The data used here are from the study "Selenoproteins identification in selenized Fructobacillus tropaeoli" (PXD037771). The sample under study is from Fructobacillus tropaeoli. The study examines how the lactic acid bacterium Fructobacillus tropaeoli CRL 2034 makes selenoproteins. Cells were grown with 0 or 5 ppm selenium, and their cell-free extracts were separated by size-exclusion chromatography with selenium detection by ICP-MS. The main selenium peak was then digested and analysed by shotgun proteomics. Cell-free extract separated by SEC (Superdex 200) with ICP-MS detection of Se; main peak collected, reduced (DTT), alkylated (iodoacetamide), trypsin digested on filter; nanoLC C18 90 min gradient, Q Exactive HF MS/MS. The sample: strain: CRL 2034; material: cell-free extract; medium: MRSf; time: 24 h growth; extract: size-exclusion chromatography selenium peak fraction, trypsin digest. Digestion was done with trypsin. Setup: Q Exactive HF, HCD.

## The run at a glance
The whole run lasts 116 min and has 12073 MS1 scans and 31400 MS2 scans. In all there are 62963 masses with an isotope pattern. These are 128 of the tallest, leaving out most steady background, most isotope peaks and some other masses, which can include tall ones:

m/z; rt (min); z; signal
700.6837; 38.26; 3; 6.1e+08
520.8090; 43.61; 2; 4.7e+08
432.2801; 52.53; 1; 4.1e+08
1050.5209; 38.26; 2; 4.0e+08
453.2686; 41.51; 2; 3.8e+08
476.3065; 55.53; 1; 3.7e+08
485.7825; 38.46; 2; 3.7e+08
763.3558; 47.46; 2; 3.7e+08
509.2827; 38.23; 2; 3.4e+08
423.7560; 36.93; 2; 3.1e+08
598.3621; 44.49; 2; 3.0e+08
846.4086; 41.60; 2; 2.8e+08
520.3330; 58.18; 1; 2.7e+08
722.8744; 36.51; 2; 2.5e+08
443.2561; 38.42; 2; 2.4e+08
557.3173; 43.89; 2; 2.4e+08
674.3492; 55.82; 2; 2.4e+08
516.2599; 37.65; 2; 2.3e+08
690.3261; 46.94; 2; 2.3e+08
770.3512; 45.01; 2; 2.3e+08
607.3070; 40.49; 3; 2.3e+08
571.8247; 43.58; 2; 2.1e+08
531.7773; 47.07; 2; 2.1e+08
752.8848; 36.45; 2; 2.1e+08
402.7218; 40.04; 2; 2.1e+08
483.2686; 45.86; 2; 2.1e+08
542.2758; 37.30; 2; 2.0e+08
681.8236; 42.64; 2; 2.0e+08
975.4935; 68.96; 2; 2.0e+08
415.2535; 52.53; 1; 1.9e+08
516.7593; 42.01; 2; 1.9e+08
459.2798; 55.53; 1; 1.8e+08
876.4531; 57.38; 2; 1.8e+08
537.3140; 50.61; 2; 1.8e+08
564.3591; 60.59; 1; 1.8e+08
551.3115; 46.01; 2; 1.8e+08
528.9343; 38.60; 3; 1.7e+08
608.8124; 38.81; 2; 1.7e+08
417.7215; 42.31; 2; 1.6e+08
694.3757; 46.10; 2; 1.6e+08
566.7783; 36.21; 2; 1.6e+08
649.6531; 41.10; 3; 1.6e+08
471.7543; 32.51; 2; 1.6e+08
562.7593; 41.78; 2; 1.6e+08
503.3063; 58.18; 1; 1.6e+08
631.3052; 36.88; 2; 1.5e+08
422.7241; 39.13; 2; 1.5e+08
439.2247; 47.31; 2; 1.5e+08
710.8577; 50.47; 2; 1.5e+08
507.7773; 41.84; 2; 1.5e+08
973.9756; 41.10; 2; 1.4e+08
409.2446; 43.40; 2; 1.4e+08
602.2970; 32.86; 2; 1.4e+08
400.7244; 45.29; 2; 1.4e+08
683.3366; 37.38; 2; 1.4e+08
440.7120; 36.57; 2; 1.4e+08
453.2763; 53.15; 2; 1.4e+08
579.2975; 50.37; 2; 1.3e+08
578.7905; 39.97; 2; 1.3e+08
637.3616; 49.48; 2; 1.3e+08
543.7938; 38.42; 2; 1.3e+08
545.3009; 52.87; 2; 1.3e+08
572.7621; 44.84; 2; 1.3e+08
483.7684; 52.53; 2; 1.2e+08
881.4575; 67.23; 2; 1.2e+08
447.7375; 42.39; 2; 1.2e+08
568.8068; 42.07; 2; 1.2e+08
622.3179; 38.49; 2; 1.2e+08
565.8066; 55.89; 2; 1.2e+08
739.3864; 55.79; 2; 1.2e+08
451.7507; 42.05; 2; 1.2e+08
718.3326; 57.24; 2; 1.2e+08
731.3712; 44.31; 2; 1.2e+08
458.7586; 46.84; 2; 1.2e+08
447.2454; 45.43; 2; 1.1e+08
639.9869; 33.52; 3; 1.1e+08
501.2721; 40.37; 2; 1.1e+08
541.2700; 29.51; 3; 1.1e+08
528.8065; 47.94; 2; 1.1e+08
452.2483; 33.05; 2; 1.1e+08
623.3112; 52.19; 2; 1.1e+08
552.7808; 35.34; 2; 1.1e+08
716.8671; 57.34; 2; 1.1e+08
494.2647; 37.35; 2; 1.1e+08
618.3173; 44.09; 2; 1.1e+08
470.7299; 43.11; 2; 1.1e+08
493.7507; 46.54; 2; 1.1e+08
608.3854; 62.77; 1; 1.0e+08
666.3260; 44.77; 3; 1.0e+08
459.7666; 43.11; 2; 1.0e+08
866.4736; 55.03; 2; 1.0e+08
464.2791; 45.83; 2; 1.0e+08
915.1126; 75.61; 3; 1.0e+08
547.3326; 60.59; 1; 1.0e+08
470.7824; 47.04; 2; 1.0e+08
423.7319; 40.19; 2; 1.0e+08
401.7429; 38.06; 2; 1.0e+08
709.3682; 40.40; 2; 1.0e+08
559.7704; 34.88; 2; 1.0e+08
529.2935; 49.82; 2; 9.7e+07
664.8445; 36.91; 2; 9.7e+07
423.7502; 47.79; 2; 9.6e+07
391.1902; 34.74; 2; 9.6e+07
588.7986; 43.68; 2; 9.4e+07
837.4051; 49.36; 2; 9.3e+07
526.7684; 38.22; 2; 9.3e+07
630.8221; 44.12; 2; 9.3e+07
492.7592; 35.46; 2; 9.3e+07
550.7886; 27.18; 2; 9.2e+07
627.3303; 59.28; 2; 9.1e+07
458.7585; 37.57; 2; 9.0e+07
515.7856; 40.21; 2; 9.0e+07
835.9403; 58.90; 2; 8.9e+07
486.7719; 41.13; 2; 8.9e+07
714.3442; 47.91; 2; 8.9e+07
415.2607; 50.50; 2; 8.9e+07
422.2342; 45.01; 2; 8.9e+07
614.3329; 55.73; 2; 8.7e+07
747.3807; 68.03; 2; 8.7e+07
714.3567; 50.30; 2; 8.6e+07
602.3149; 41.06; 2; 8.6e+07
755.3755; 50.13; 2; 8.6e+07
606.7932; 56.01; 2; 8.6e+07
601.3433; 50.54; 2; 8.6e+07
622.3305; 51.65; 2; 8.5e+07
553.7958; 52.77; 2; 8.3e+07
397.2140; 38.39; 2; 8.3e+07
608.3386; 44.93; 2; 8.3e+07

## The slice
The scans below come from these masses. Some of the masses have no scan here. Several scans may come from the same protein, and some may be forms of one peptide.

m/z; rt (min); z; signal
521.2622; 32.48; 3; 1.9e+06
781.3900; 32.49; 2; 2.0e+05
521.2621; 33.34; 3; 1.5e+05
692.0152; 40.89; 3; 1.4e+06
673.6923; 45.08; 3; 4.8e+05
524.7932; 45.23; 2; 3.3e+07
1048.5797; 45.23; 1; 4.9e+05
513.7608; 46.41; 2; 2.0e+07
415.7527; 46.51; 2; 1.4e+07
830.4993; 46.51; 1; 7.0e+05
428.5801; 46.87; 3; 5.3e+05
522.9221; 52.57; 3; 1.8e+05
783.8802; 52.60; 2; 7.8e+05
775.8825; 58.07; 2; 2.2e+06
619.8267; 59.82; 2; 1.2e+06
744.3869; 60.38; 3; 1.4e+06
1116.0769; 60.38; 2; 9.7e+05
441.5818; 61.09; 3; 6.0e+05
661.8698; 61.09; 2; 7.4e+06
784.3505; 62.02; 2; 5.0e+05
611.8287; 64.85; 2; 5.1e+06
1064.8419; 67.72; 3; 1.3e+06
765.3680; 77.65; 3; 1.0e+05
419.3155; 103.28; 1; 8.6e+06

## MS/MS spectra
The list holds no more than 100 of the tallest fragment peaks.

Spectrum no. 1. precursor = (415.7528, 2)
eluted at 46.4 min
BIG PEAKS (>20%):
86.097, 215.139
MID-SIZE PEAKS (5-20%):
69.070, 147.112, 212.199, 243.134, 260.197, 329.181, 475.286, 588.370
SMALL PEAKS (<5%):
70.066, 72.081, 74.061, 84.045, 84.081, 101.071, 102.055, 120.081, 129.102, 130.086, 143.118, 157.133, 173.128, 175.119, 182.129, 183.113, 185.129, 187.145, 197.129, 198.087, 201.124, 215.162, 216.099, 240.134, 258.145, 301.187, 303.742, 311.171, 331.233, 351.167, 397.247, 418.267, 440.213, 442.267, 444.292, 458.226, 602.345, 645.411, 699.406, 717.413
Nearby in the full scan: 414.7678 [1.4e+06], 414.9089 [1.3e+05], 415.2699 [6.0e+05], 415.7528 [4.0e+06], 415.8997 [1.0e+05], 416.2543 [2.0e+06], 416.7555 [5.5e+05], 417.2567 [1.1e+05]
Assignments:
E-H2O immonium: 84.05
K-NH3 immonium: 84.08
L/I immonium: 86.10
E immonium: 102.06
y1-H2O: 129.10
y1-NH3: 130.09
y1: 147.11
int AL-CO: 157.13
int AL: 185.13
int GSA-H2O: 198.09
y4-NH3 2+: 201.12
a2: 215.14
int GSA: 216.10
int IGS-H2O: 240.13
b2: 243.13
int IGS: 258.15
y2: 260.20
int IGSA: 329.18
y3: 331.23
y4: 418.27
y5: 475.29
y6: 588.37
y7-H2O: 699.41
y7: 717.41
ID: IEIGSALK
How sure: near certain
Source protein: Cell shape-determining protein MreB (mreB, A0A3F3H0Y8)

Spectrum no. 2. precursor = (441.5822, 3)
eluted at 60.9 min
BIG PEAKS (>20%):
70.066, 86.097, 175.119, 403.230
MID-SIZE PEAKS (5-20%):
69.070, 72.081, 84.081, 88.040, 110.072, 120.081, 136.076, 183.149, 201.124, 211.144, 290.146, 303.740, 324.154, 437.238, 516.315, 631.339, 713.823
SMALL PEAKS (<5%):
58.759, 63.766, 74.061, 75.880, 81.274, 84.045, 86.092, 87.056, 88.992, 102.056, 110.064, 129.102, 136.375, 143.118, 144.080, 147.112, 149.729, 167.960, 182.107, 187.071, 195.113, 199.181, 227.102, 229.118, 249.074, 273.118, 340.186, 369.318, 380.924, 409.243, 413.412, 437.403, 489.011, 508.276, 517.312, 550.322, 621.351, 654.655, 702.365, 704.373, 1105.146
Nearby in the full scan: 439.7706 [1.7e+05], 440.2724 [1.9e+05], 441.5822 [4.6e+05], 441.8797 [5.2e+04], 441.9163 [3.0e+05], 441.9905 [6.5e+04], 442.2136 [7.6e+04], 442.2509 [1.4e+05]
Assignments:
P immonium: 70.07
E-H2O immonium: 84.05
L/I immonium: 86.10
D immonium: 88.04
E immonium: 102.06
y1: 175.12
a2: 183.15
int AD: 187.07
int PP: 195.11
int DI-CO: 201.12
b2: 211.14
int PE: 227.10
int DI: 229.12
y2-NH3: 273.12
y2: 290.15
int PPE: 324.15
int PEL: 340.19
y3: 403.23
a4: 409.24
b4: 437.24
y9 2+: 508.28
y4: 516.32
b5: 550.32
y5: 631.34
ID: LPPELAADIIDR
How sure: near certain
Source protein: Cell shape-determining protein MreB (mreB, A0A3F3H0Y8)

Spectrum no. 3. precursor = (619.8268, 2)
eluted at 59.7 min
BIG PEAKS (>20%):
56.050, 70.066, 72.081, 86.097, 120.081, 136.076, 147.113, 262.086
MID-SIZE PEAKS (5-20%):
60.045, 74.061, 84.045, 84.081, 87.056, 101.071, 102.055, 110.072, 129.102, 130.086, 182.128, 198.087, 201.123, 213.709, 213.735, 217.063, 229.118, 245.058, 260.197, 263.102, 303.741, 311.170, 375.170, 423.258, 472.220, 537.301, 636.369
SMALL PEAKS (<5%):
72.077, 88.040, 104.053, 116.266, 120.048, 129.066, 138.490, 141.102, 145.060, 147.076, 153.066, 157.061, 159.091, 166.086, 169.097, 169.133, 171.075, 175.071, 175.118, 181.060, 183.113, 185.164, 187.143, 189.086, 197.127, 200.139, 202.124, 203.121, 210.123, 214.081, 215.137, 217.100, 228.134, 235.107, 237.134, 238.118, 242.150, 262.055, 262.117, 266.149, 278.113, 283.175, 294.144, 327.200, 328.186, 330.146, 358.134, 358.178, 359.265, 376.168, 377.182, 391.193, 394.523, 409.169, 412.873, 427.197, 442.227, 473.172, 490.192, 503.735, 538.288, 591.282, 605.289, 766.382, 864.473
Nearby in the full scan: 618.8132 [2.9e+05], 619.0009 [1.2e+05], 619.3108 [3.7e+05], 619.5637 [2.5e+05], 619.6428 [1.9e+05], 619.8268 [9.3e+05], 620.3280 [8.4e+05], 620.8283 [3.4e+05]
Assignments:
V immonium: 72.08
K-NH3 immonium: 84.08
L/I immonium: 86.10
N immonium: 87.06
D immonium: 88.04
M immonium: 104.05
a1: 120.05
y1-H2O: 129.10
y1-NH3: 130.09
Y immonium: 136.08
y1: 147.11
b2-CH4SO: 198.09
b2-NH3: 245.06
y2: 260.20
b2: 262.09
b3-CH4SO: 311.17
int IVN: 327.20
int DIV: 328.19
b3: 375.17
int VNY: 377.18
y3: 423.26
int DIVN: 442.23
b4-NH3: 473.17
b4: 490.19
y4: 537.30
y5: 636.37
y7: 864.47
ID: M[Oxidation]NIDIVNYLK
How sure: near certain
Source protein: Cell shape-determining protein MreB (mreB, A0A3F3H0Y8)

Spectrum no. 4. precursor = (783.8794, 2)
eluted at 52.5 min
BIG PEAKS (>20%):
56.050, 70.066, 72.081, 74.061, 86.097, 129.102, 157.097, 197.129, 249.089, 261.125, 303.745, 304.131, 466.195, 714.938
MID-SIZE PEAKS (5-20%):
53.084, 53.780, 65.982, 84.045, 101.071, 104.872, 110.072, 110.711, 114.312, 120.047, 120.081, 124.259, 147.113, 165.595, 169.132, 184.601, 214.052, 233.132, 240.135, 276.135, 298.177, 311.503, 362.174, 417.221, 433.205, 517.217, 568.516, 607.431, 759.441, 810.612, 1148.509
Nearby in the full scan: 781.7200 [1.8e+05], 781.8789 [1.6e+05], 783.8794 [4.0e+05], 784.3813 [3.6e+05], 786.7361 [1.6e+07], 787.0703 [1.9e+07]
Assignments:
V immonium: 72.08
T immonium: 74.06
L/I immonium: 86.10
a2: 129.10
y1: 147.11
b2: 157.10
b3-CH4SO: 240.14
a3: 276.14
b3: 304.13
int M[Oxidation]LT: 362.17
y4: 466.20
ID: GVM[Oxidation]LTGGGALLDGM[Oxidation]DK
How sure: very likely
Source protein: Cell shape-determining protein MreB (mreB, A0A3F3H0Y8)

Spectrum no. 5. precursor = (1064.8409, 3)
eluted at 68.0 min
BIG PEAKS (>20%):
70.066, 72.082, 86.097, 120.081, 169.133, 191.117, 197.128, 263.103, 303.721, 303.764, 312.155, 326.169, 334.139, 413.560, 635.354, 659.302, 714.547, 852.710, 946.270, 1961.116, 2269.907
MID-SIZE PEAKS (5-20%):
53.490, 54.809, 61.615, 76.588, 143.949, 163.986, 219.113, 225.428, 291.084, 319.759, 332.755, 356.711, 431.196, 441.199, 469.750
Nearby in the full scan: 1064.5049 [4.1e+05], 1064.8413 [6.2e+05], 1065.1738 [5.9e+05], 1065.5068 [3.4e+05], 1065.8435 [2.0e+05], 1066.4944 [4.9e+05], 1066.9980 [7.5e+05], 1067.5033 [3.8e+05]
Assignments:
P immonium: 70.07
V immonium: 72.08
L/I immonium: 86.10
F immonium: 120.08
a2: 191.12
b2: 219.11
int DPV: 312.16
int PVE: 326.17
b3: 334.14
b4: 431.20
int DPVE: 441.20
y5: 635.35
b6: 659.30
ID: AFDPVEPVNQSIDLDLSNEDDDKPPFFK isolated at M+1
How sure: toss-up
Source protein: Cell division protein FtsZ (ftsZ, A0A3F3GWZ9), if the peptide is right

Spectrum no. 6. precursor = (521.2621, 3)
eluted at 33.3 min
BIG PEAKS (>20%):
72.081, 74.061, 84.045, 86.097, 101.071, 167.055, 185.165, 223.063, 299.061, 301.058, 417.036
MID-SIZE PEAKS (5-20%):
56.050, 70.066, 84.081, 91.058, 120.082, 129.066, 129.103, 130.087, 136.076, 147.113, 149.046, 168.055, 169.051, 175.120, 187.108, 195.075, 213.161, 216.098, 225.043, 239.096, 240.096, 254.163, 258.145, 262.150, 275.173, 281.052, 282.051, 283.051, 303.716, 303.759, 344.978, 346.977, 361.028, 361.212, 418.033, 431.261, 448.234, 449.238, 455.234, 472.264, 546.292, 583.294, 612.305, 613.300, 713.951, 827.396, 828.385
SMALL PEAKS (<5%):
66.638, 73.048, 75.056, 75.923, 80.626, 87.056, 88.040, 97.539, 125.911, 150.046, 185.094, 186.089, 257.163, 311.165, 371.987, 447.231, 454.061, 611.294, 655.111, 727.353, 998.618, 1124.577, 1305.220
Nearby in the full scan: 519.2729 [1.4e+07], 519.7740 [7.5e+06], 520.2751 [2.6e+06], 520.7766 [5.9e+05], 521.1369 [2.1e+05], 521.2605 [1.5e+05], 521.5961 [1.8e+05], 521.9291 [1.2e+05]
Assignments:
P immonium: 70.07
V immonium: 72.08
y1 2+: 74.06
Q-NH3 immonium: 84.05
K-NH3 immonium: 84.08
N immonium: 87.06
D immonium: 88.04
Q immonium: 101.07
F immonium: 120.08
y1-H2O: 129.10
y1-NH3: 130.09
y1: 147.11
b2: 254.16
y2-H2O: 257.16
y2-NH3: 258.15
y2: 275.17
y4: 431.26
b4: 455.23
y5: 546.29
b5: 583.29
y11 2+: 611.29
ID: RPSNQTGQFDGVQK
How sure: near certain
Source protein: Cell division protein FtsZ (ftsZ, A0A3F3GWZ9)

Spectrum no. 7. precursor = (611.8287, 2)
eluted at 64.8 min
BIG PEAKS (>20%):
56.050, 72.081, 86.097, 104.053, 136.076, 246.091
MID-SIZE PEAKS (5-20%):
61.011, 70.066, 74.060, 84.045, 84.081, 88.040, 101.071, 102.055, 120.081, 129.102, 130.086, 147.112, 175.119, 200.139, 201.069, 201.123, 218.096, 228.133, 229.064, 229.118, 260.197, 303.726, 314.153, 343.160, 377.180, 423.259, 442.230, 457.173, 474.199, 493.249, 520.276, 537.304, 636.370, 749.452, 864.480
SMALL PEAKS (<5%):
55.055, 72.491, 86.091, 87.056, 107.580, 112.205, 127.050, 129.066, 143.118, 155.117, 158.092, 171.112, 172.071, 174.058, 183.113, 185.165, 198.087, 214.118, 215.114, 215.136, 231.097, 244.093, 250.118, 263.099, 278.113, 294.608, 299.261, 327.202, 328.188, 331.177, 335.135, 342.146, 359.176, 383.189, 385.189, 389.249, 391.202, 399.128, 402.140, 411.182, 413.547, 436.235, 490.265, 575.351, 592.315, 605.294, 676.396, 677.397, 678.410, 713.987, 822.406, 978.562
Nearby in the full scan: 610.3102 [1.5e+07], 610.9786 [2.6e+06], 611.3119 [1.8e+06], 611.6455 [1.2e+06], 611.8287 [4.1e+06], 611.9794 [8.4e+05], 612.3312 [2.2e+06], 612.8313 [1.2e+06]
Relative to scan 3, the neutral mass is about 16.00 Da lighter. Recurring here: scan 3's y1, y2, y3, y4, y5 and y7. Shifted by that mass: that scan's b2 to 246.09, b3 to 359.18, b4 to 474.20.
Assignments:
V immonium: 72.08
K-NH3 immonium: 84.08
L/I immonium: 86.10
N immonium: 87.06
D immonium: 88.04
M immonium: 104.05
y1-H2O: 129.10
y1-NH3: 130.09
Y immonium: 136.08
y1: 147.11
int NI-CO: 200.14
int ID-CO: 201.12
int VN: 214.12
a2: 218.10
int NI: 228.13
b2-NH3: 229.06
int ID: 229.12
b2: 246.09
int NY-CO: 250.12
y2: 260.20
int NY: 278.11
int IVN: 327.20
int DIV: 328.19
a3: 331.18
b3-NH3: 342.15
int NID: 343.16
b3: 359.18
int VNY: 377.18
y3: 423.26
int DIVN: 442.23
b4-NH3: 457.17
b4: 474.20
int IVNY: 490.27
y4-NH3: 520.28
y4: 537.30
y5: 636.37
y6: 749.45
y7: 864.48
ID: MNIDIVNYLK
How sure: near certain
Source protein: Cell shape-determining protein MreB (mreB, A0A3F3H0Y8)

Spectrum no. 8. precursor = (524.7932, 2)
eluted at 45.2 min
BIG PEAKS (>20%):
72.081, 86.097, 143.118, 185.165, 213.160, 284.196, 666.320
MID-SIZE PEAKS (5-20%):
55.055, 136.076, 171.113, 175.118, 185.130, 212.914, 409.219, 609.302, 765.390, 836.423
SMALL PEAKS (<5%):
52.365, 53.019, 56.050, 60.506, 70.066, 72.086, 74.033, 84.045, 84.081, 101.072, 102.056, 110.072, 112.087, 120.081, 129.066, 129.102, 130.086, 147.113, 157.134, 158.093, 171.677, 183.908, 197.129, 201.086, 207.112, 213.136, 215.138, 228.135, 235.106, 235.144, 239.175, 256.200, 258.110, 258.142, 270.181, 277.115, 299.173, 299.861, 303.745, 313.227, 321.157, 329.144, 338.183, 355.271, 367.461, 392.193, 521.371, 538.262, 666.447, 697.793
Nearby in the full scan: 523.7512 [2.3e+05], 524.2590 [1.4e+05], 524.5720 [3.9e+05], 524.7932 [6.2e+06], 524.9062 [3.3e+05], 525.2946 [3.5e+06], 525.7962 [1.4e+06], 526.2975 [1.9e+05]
Assignments:
V immonium: 72.08
E-H2O immonium: 84.05
L/I immonium: 86.10
int GA-CO: 101.07
E immonium: 102.06
R-NH3 immonium: 112.09
int GA: 129.07
Y immonium: 136.08
int AV-CO: 143.12
int LA-CO: 157.13
y1-NH3: 158.09
int AV: 171.11
y1: 175.12
int LA: 185.13
a2: 185.17
int AE: 201.09
int AY-CO: 207.11
b2: 213.16
int AVG: 228.14
int AY: 235.11
a3: 256.20
int GAE: 258.11
b3: 284.20
int AVGA: 299.17
y2-NH3: 321.16
int GAEA: 329.14
y2: 338.18
y3-NH3: 392.19
y3: 409.22
y4: 538.26
y5: 609.30
y6: 666.32
y7: 765.39
y8: 836.42
ID: VLAVGAEAYR
How sure: near certain
Source protein: Cell shape-determining protein MreB (mreB, A0A3F3H0Y8)

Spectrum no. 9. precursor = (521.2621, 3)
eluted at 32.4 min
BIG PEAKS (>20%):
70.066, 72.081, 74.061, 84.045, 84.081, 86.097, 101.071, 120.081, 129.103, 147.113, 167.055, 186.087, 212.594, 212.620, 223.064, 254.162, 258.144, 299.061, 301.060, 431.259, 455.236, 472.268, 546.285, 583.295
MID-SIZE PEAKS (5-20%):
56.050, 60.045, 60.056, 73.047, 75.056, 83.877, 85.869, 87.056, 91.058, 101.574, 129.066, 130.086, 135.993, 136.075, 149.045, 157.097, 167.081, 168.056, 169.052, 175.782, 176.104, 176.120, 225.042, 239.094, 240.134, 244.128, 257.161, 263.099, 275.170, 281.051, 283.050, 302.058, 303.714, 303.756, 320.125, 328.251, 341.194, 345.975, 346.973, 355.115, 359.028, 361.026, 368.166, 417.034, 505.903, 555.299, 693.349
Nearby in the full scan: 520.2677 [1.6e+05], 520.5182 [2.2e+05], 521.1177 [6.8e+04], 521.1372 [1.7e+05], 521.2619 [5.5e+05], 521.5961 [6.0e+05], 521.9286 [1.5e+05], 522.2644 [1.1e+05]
Same precursor as scan 6. Shared peaks include scan 6's b2, b4, b5, y1, y1 2+, y2, y4 and y5.
Assignments:
S immonium: 60.05
P immonium: 70.07
V immonium: 72.08
y1 2+: 74.06
Q-NH3 immonium: 84.05
K-NH3 immonium: 84.08
N immonium: 87.06
Q immonium: 101.07
F immonium: 120.08
y1-H2O: 129.10
y1-NH3: 130.09
y1: 147.11
b2: 254.16
y2-H2O: 257.16
y2-NH3: 258.14
y2: 275.17
int FDG: 320.13
b3: 341.19
y4: 431.26
b4: 455.24
y5: 546.29
a5: 555.30
b5: 583.30
y6: 693.35
ID: RPSNQTGQFDGVQK
How sure: near certain
Source protein: Cell division protein FtsZ (ftsZ, A0A3F3GWZ9)

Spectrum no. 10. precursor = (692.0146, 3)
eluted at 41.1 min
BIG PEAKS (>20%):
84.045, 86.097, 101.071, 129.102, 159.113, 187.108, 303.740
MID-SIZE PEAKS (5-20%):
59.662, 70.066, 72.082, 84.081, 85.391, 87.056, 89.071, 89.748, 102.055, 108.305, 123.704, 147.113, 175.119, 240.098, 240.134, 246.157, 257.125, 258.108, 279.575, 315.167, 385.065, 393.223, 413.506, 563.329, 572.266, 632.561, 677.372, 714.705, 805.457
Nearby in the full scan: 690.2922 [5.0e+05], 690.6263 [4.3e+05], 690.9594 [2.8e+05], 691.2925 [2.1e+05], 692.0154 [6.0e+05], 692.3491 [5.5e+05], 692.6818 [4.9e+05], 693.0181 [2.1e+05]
Assignments:
P immonium: 70.07
V immonium: 72.08
E-H2O immonium: 84.05
K-NH3 immonium: 84.08
L/I immonium: 86.10
N immonium: 87.06
Q immonium: 101.07
E immonium: 102.06
a2: 159.11
y1: 175.12
b2: 187.11
int QE-H2O: 240.10
y2: 246.16
int QQ: 257.13
int QE: 258.11
b3: 315.17
y3: 393.22
y5: 563.33
b5: 572.27
y6: 677.37
ID: SVQQEKPANESAQNGLFAR
How sure: very likely
Source protein: Cell division protein FtsZ (ftsZ, A0A3F3GWZ9)

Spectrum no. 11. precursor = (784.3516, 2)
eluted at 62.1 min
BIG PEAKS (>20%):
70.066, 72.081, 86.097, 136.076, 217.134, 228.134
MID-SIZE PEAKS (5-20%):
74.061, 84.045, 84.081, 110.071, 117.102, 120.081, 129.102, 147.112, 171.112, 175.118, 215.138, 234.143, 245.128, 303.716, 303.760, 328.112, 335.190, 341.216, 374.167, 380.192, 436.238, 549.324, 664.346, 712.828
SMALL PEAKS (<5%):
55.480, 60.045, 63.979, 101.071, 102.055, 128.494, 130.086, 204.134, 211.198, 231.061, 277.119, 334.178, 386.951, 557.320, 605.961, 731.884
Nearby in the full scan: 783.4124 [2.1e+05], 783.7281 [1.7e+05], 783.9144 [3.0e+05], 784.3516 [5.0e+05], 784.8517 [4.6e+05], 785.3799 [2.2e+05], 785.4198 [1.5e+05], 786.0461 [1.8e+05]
Assignments:
S immonium: 60.05
P immonium: 70.07
T immonium: 74.06
E-H2O immonium: 84.05
K-NH3 immonium: 84.08
L/I immonium: 86.10
E immonium: 102.06
F immonium: 120.08
y1-H2O: 129.10
y1-NH3: 130.09
y1: 147.11
int IT: 215.14
int PF-CO: 217.13
b2: 231.06
y2: 234.14
int PF: 245.13
int FE: 277.12
b3: 328.11
y3: 335.19
int PFE: 374.17
y4: 436.24
y5: 549.32
y6: 664.35
ID: DDPFENWDITTSK
How sure: near certain
Source protein: Cell division protein FtsZ (ftsZ, A0A3F3GWZ9)

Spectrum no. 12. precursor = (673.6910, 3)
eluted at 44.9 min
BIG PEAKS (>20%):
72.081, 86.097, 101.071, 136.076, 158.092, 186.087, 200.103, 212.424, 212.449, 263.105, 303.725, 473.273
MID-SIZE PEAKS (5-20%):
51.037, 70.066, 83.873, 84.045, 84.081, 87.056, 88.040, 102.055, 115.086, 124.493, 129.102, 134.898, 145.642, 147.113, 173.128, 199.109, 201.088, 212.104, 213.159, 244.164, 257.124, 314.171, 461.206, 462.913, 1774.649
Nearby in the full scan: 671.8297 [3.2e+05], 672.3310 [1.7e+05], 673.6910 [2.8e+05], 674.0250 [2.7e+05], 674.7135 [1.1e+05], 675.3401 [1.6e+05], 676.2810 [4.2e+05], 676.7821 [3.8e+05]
Assignments: -
ID: not identified

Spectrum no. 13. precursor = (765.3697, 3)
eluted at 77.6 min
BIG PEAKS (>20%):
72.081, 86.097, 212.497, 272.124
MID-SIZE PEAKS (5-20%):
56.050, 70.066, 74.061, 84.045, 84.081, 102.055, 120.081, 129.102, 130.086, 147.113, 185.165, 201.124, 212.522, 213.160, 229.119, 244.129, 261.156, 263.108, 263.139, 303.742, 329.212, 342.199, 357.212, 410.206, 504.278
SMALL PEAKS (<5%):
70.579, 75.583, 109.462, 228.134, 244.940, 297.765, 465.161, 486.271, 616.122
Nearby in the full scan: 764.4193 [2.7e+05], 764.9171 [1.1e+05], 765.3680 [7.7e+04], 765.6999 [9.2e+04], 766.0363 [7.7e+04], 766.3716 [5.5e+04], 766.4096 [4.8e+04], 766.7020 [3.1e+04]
Assignments:
V immonium: 72.08
y1 2+: 74.06
E-H2O immonium: 84.05
K-NH3 immonium: 84.08
L/I immonium: 86.10
E immonium: 102.06
F immonium: 120.08
y1-H2O: 129.10
y1-NH3: 130.09
y1: 147.11
int VI-CO: 185.17
int IS: 201.12
int VI: 213.16
int DI: 229.12
a3: 244.13
y2: 261.16
b3: 272.12
int GVIS: 357.21
int YFV: 410.21
int SDFD: 465.16
ID: DGVISDFDITEAM[Oxidation]LTYFVNK
How sure: toss-up
Source protein: Cell shape-determining protein MreB (mreB, A0A3F3H0Y8), if the peptide is right

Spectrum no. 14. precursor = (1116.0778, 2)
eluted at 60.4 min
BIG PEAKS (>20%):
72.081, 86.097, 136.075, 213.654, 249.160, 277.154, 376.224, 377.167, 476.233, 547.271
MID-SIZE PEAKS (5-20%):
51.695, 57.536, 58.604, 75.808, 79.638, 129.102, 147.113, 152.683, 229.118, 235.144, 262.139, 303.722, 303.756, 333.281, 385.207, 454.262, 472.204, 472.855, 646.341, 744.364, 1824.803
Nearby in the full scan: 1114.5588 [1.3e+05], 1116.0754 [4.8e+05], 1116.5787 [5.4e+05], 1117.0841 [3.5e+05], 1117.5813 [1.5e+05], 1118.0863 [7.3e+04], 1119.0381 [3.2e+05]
Assignments:
V immonium: 72.08
L/I immonium: 86.10
y1-H2O: 129.10
Y immonium: 136.08
y1: 147.11
int VE: 229.12
a2: 249.16
y2: 262.14
b2: 277.15
b3: 376.22
y3: 377.17
int EGVV: 385.21
y4: 476.23
y5: 547.27
y6: 646.34
ID: IYVEGEGVVLNEPSVVAVDDK
How sure: very likely
Source protein: Cell shape-determining protein MreB (mreB, A0A3F3H0Y8)

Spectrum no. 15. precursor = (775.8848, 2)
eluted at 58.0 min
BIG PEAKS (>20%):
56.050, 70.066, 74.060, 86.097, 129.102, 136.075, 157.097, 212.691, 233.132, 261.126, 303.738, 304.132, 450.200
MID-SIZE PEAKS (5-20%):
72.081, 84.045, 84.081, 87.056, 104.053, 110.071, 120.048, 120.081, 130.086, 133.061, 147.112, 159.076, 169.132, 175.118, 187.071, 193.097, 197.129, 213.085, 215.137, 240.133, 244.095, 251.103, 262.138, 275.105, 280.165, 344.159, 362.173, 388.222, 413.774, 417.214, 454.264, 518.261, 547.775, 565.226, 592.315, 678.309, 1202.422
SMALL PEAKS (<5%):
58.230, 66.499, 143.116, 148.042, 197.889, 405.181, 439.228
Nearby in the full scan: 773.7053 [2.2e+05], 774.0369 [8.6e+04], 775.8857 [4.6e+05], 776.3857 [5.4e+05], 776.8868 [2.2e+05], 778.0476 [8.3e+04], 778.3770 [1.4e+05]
Relative to scan 4, the neutral mass is about 15.99 Da lighter. Recurring here: scan 4's b2, b3 and y1. Moved by the same mass: that scan's y4 to 450.20.
Assignments:
V immonium: 72.08
T immonium: 74.06
K-NH3 immonium: 84.08
L/I immonium: 86.10
M immonium: 104.05
a2: 129.10
y1-NH3: 130.09
y1: 147.11
b2: 157.10
b3-CH4SO: 240.13
y2: 262.14
b3: 304.13
int M[Oxidation]LT-H2O: 344.16
int M[Oxidation]LT: 362.17
b4: 417.21
y4: 450.20
b5-CH4SO: 454.26
b5: 518.26
y5: 565.23
y6: 678.31
ID: GVM[Oxidation]LTGGGALLDGMDK
How sure: near certain
Source protein: Cell shape-determining protein MreB (mreB, A0A3F3H0Y8)

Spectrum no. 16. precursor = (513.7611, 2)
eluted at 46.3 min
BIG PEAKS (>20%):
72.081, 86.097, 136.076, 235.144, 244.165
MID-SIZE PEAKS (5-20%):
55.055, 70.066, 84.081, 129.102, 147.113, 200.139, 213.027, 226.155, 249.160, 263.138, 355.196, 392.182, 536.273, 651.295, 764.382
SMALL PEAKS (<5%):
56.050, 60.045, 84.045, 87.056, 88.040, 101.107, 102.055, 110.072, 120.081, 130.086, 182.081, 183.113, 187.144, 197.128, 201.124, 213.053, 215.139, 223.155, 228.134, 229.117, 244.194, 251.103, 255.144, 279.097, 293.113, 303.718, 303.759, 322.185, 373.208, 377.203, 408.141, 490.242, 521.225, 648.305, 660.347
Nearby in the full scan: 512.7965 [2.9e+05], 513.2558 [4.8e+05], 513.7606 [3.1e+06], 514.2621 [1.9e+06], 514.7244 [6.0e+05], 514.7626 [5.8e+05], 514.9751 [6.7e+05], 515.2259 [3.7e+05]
Assignments:
P immonium: 70.07
V immonium: 72.08
E-H2O immonium: 84.05
K-NH3 immonium: 84.08
L/I immonium: 86.10
D immonium: 88.04
K immonium: 101.11
E immonium: 102.06
y1-H2O: 129.10
y1-NH3: 130.09
Y immonium: 136.08
y1: 147.11
int LD-CO: 201.12
y2-H2O: 226.16
int LD: 229.12
a2: 235.14
y2: 244.17
int DY-CO: 251.10
b2: 263.14
int DY: 279.10
int YE: 293.11
y3-H2O: 355.20
y3: 373.21
int YLD: 392.18
int DYE: 408.14
int LDYE: 521.23
y4: 536.27
y5: 651.30
y6: 764.38
ID: VYLDYEPK
How sure: near certain
Source protein: Cell shape-determining protein MreB (mreB, A0A3F3H0Y8)

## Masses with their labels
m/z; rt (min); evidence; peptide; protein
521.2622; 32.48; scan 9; RPSNQTGQFDGVQK; ftsZ
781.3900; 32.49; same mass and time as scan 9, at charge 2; RPSNQTGQFDGVQK; ftsZ
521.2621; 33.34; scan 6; RPSNQTGQFDGVQK; ftsZ
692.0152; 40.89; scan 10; SVQQEKPANESAQNGLFAR; ftsZ
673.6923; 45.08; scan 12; unknown; -
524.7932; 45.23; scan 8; VLAVGAEAYR; mreB
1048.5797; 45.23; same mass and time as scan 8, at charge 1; VLAVGAEAYR; mreB
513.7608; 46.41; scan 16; VYLDYEPK; mreB
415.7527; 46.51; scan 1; IEIGSALK; mreB
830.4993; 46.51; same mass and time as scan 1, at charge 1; IEIGSALK; mreB
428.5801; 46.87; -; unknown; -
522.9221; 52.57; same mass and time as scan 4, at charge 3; GVM[Oxidation]LTGGGALLDGM[Oxidation]DK; mreB
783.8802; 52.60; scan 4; GVM[Oxidation]LTGGGALLDGM[Oxidation]DK; mreB
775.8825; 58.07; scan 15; GVM[Oxidation]LTGGGALLDGMDK; mreB
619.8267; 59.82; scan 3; M[Oxidation]NIDIVNYLK; mreB
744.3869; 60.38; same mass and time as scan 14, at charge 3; IYVEGEGVVLNEPSVVAVDDK; mreB
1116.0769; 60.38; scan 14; IYVEGEGVVLNEPSVVAVDDK; mreB
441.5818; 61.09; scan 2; LPPELAADIIDR; mreB
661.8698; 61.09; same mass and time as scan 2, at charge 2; LPPELAADIIDR; mreB
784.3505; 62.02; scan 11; DDPFENWDITTSK; ftsZ
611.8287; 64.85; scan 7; MNIDIVNYLK; mreB
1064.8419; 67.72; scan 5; AFDPVEPVNQSIDLDLSNEDDDKPPFFK isolated at M+1 (uncertain); ftsZ, if the peptide is right
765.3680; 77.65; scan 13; DGVISDFDITEAM[Oxidation]LTYFVNK (uncertain); mreB, if the peptide is right
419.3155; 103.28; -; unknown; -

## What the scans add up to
- Scans 1, 2, 3, 4, 7, 8, 14, 15 and 16: 7 peptides of Cell shape-determining protein MreB (mreB, A0A3F3H0Y8). These scans cover residues 16-36, 40-49, 125-132, 181-190, 207-214 and 265-292 of its 327 residues. Scan 13 may belong here too.
- Scans 6, 9, 10 and 11: 3 peptides of Cell division protein FtsZ (ftsZ, A0A3F3GWZ9). These scans cover residues 328-346 and 361-387 of its 418 residues. Scan 5 may belong here too.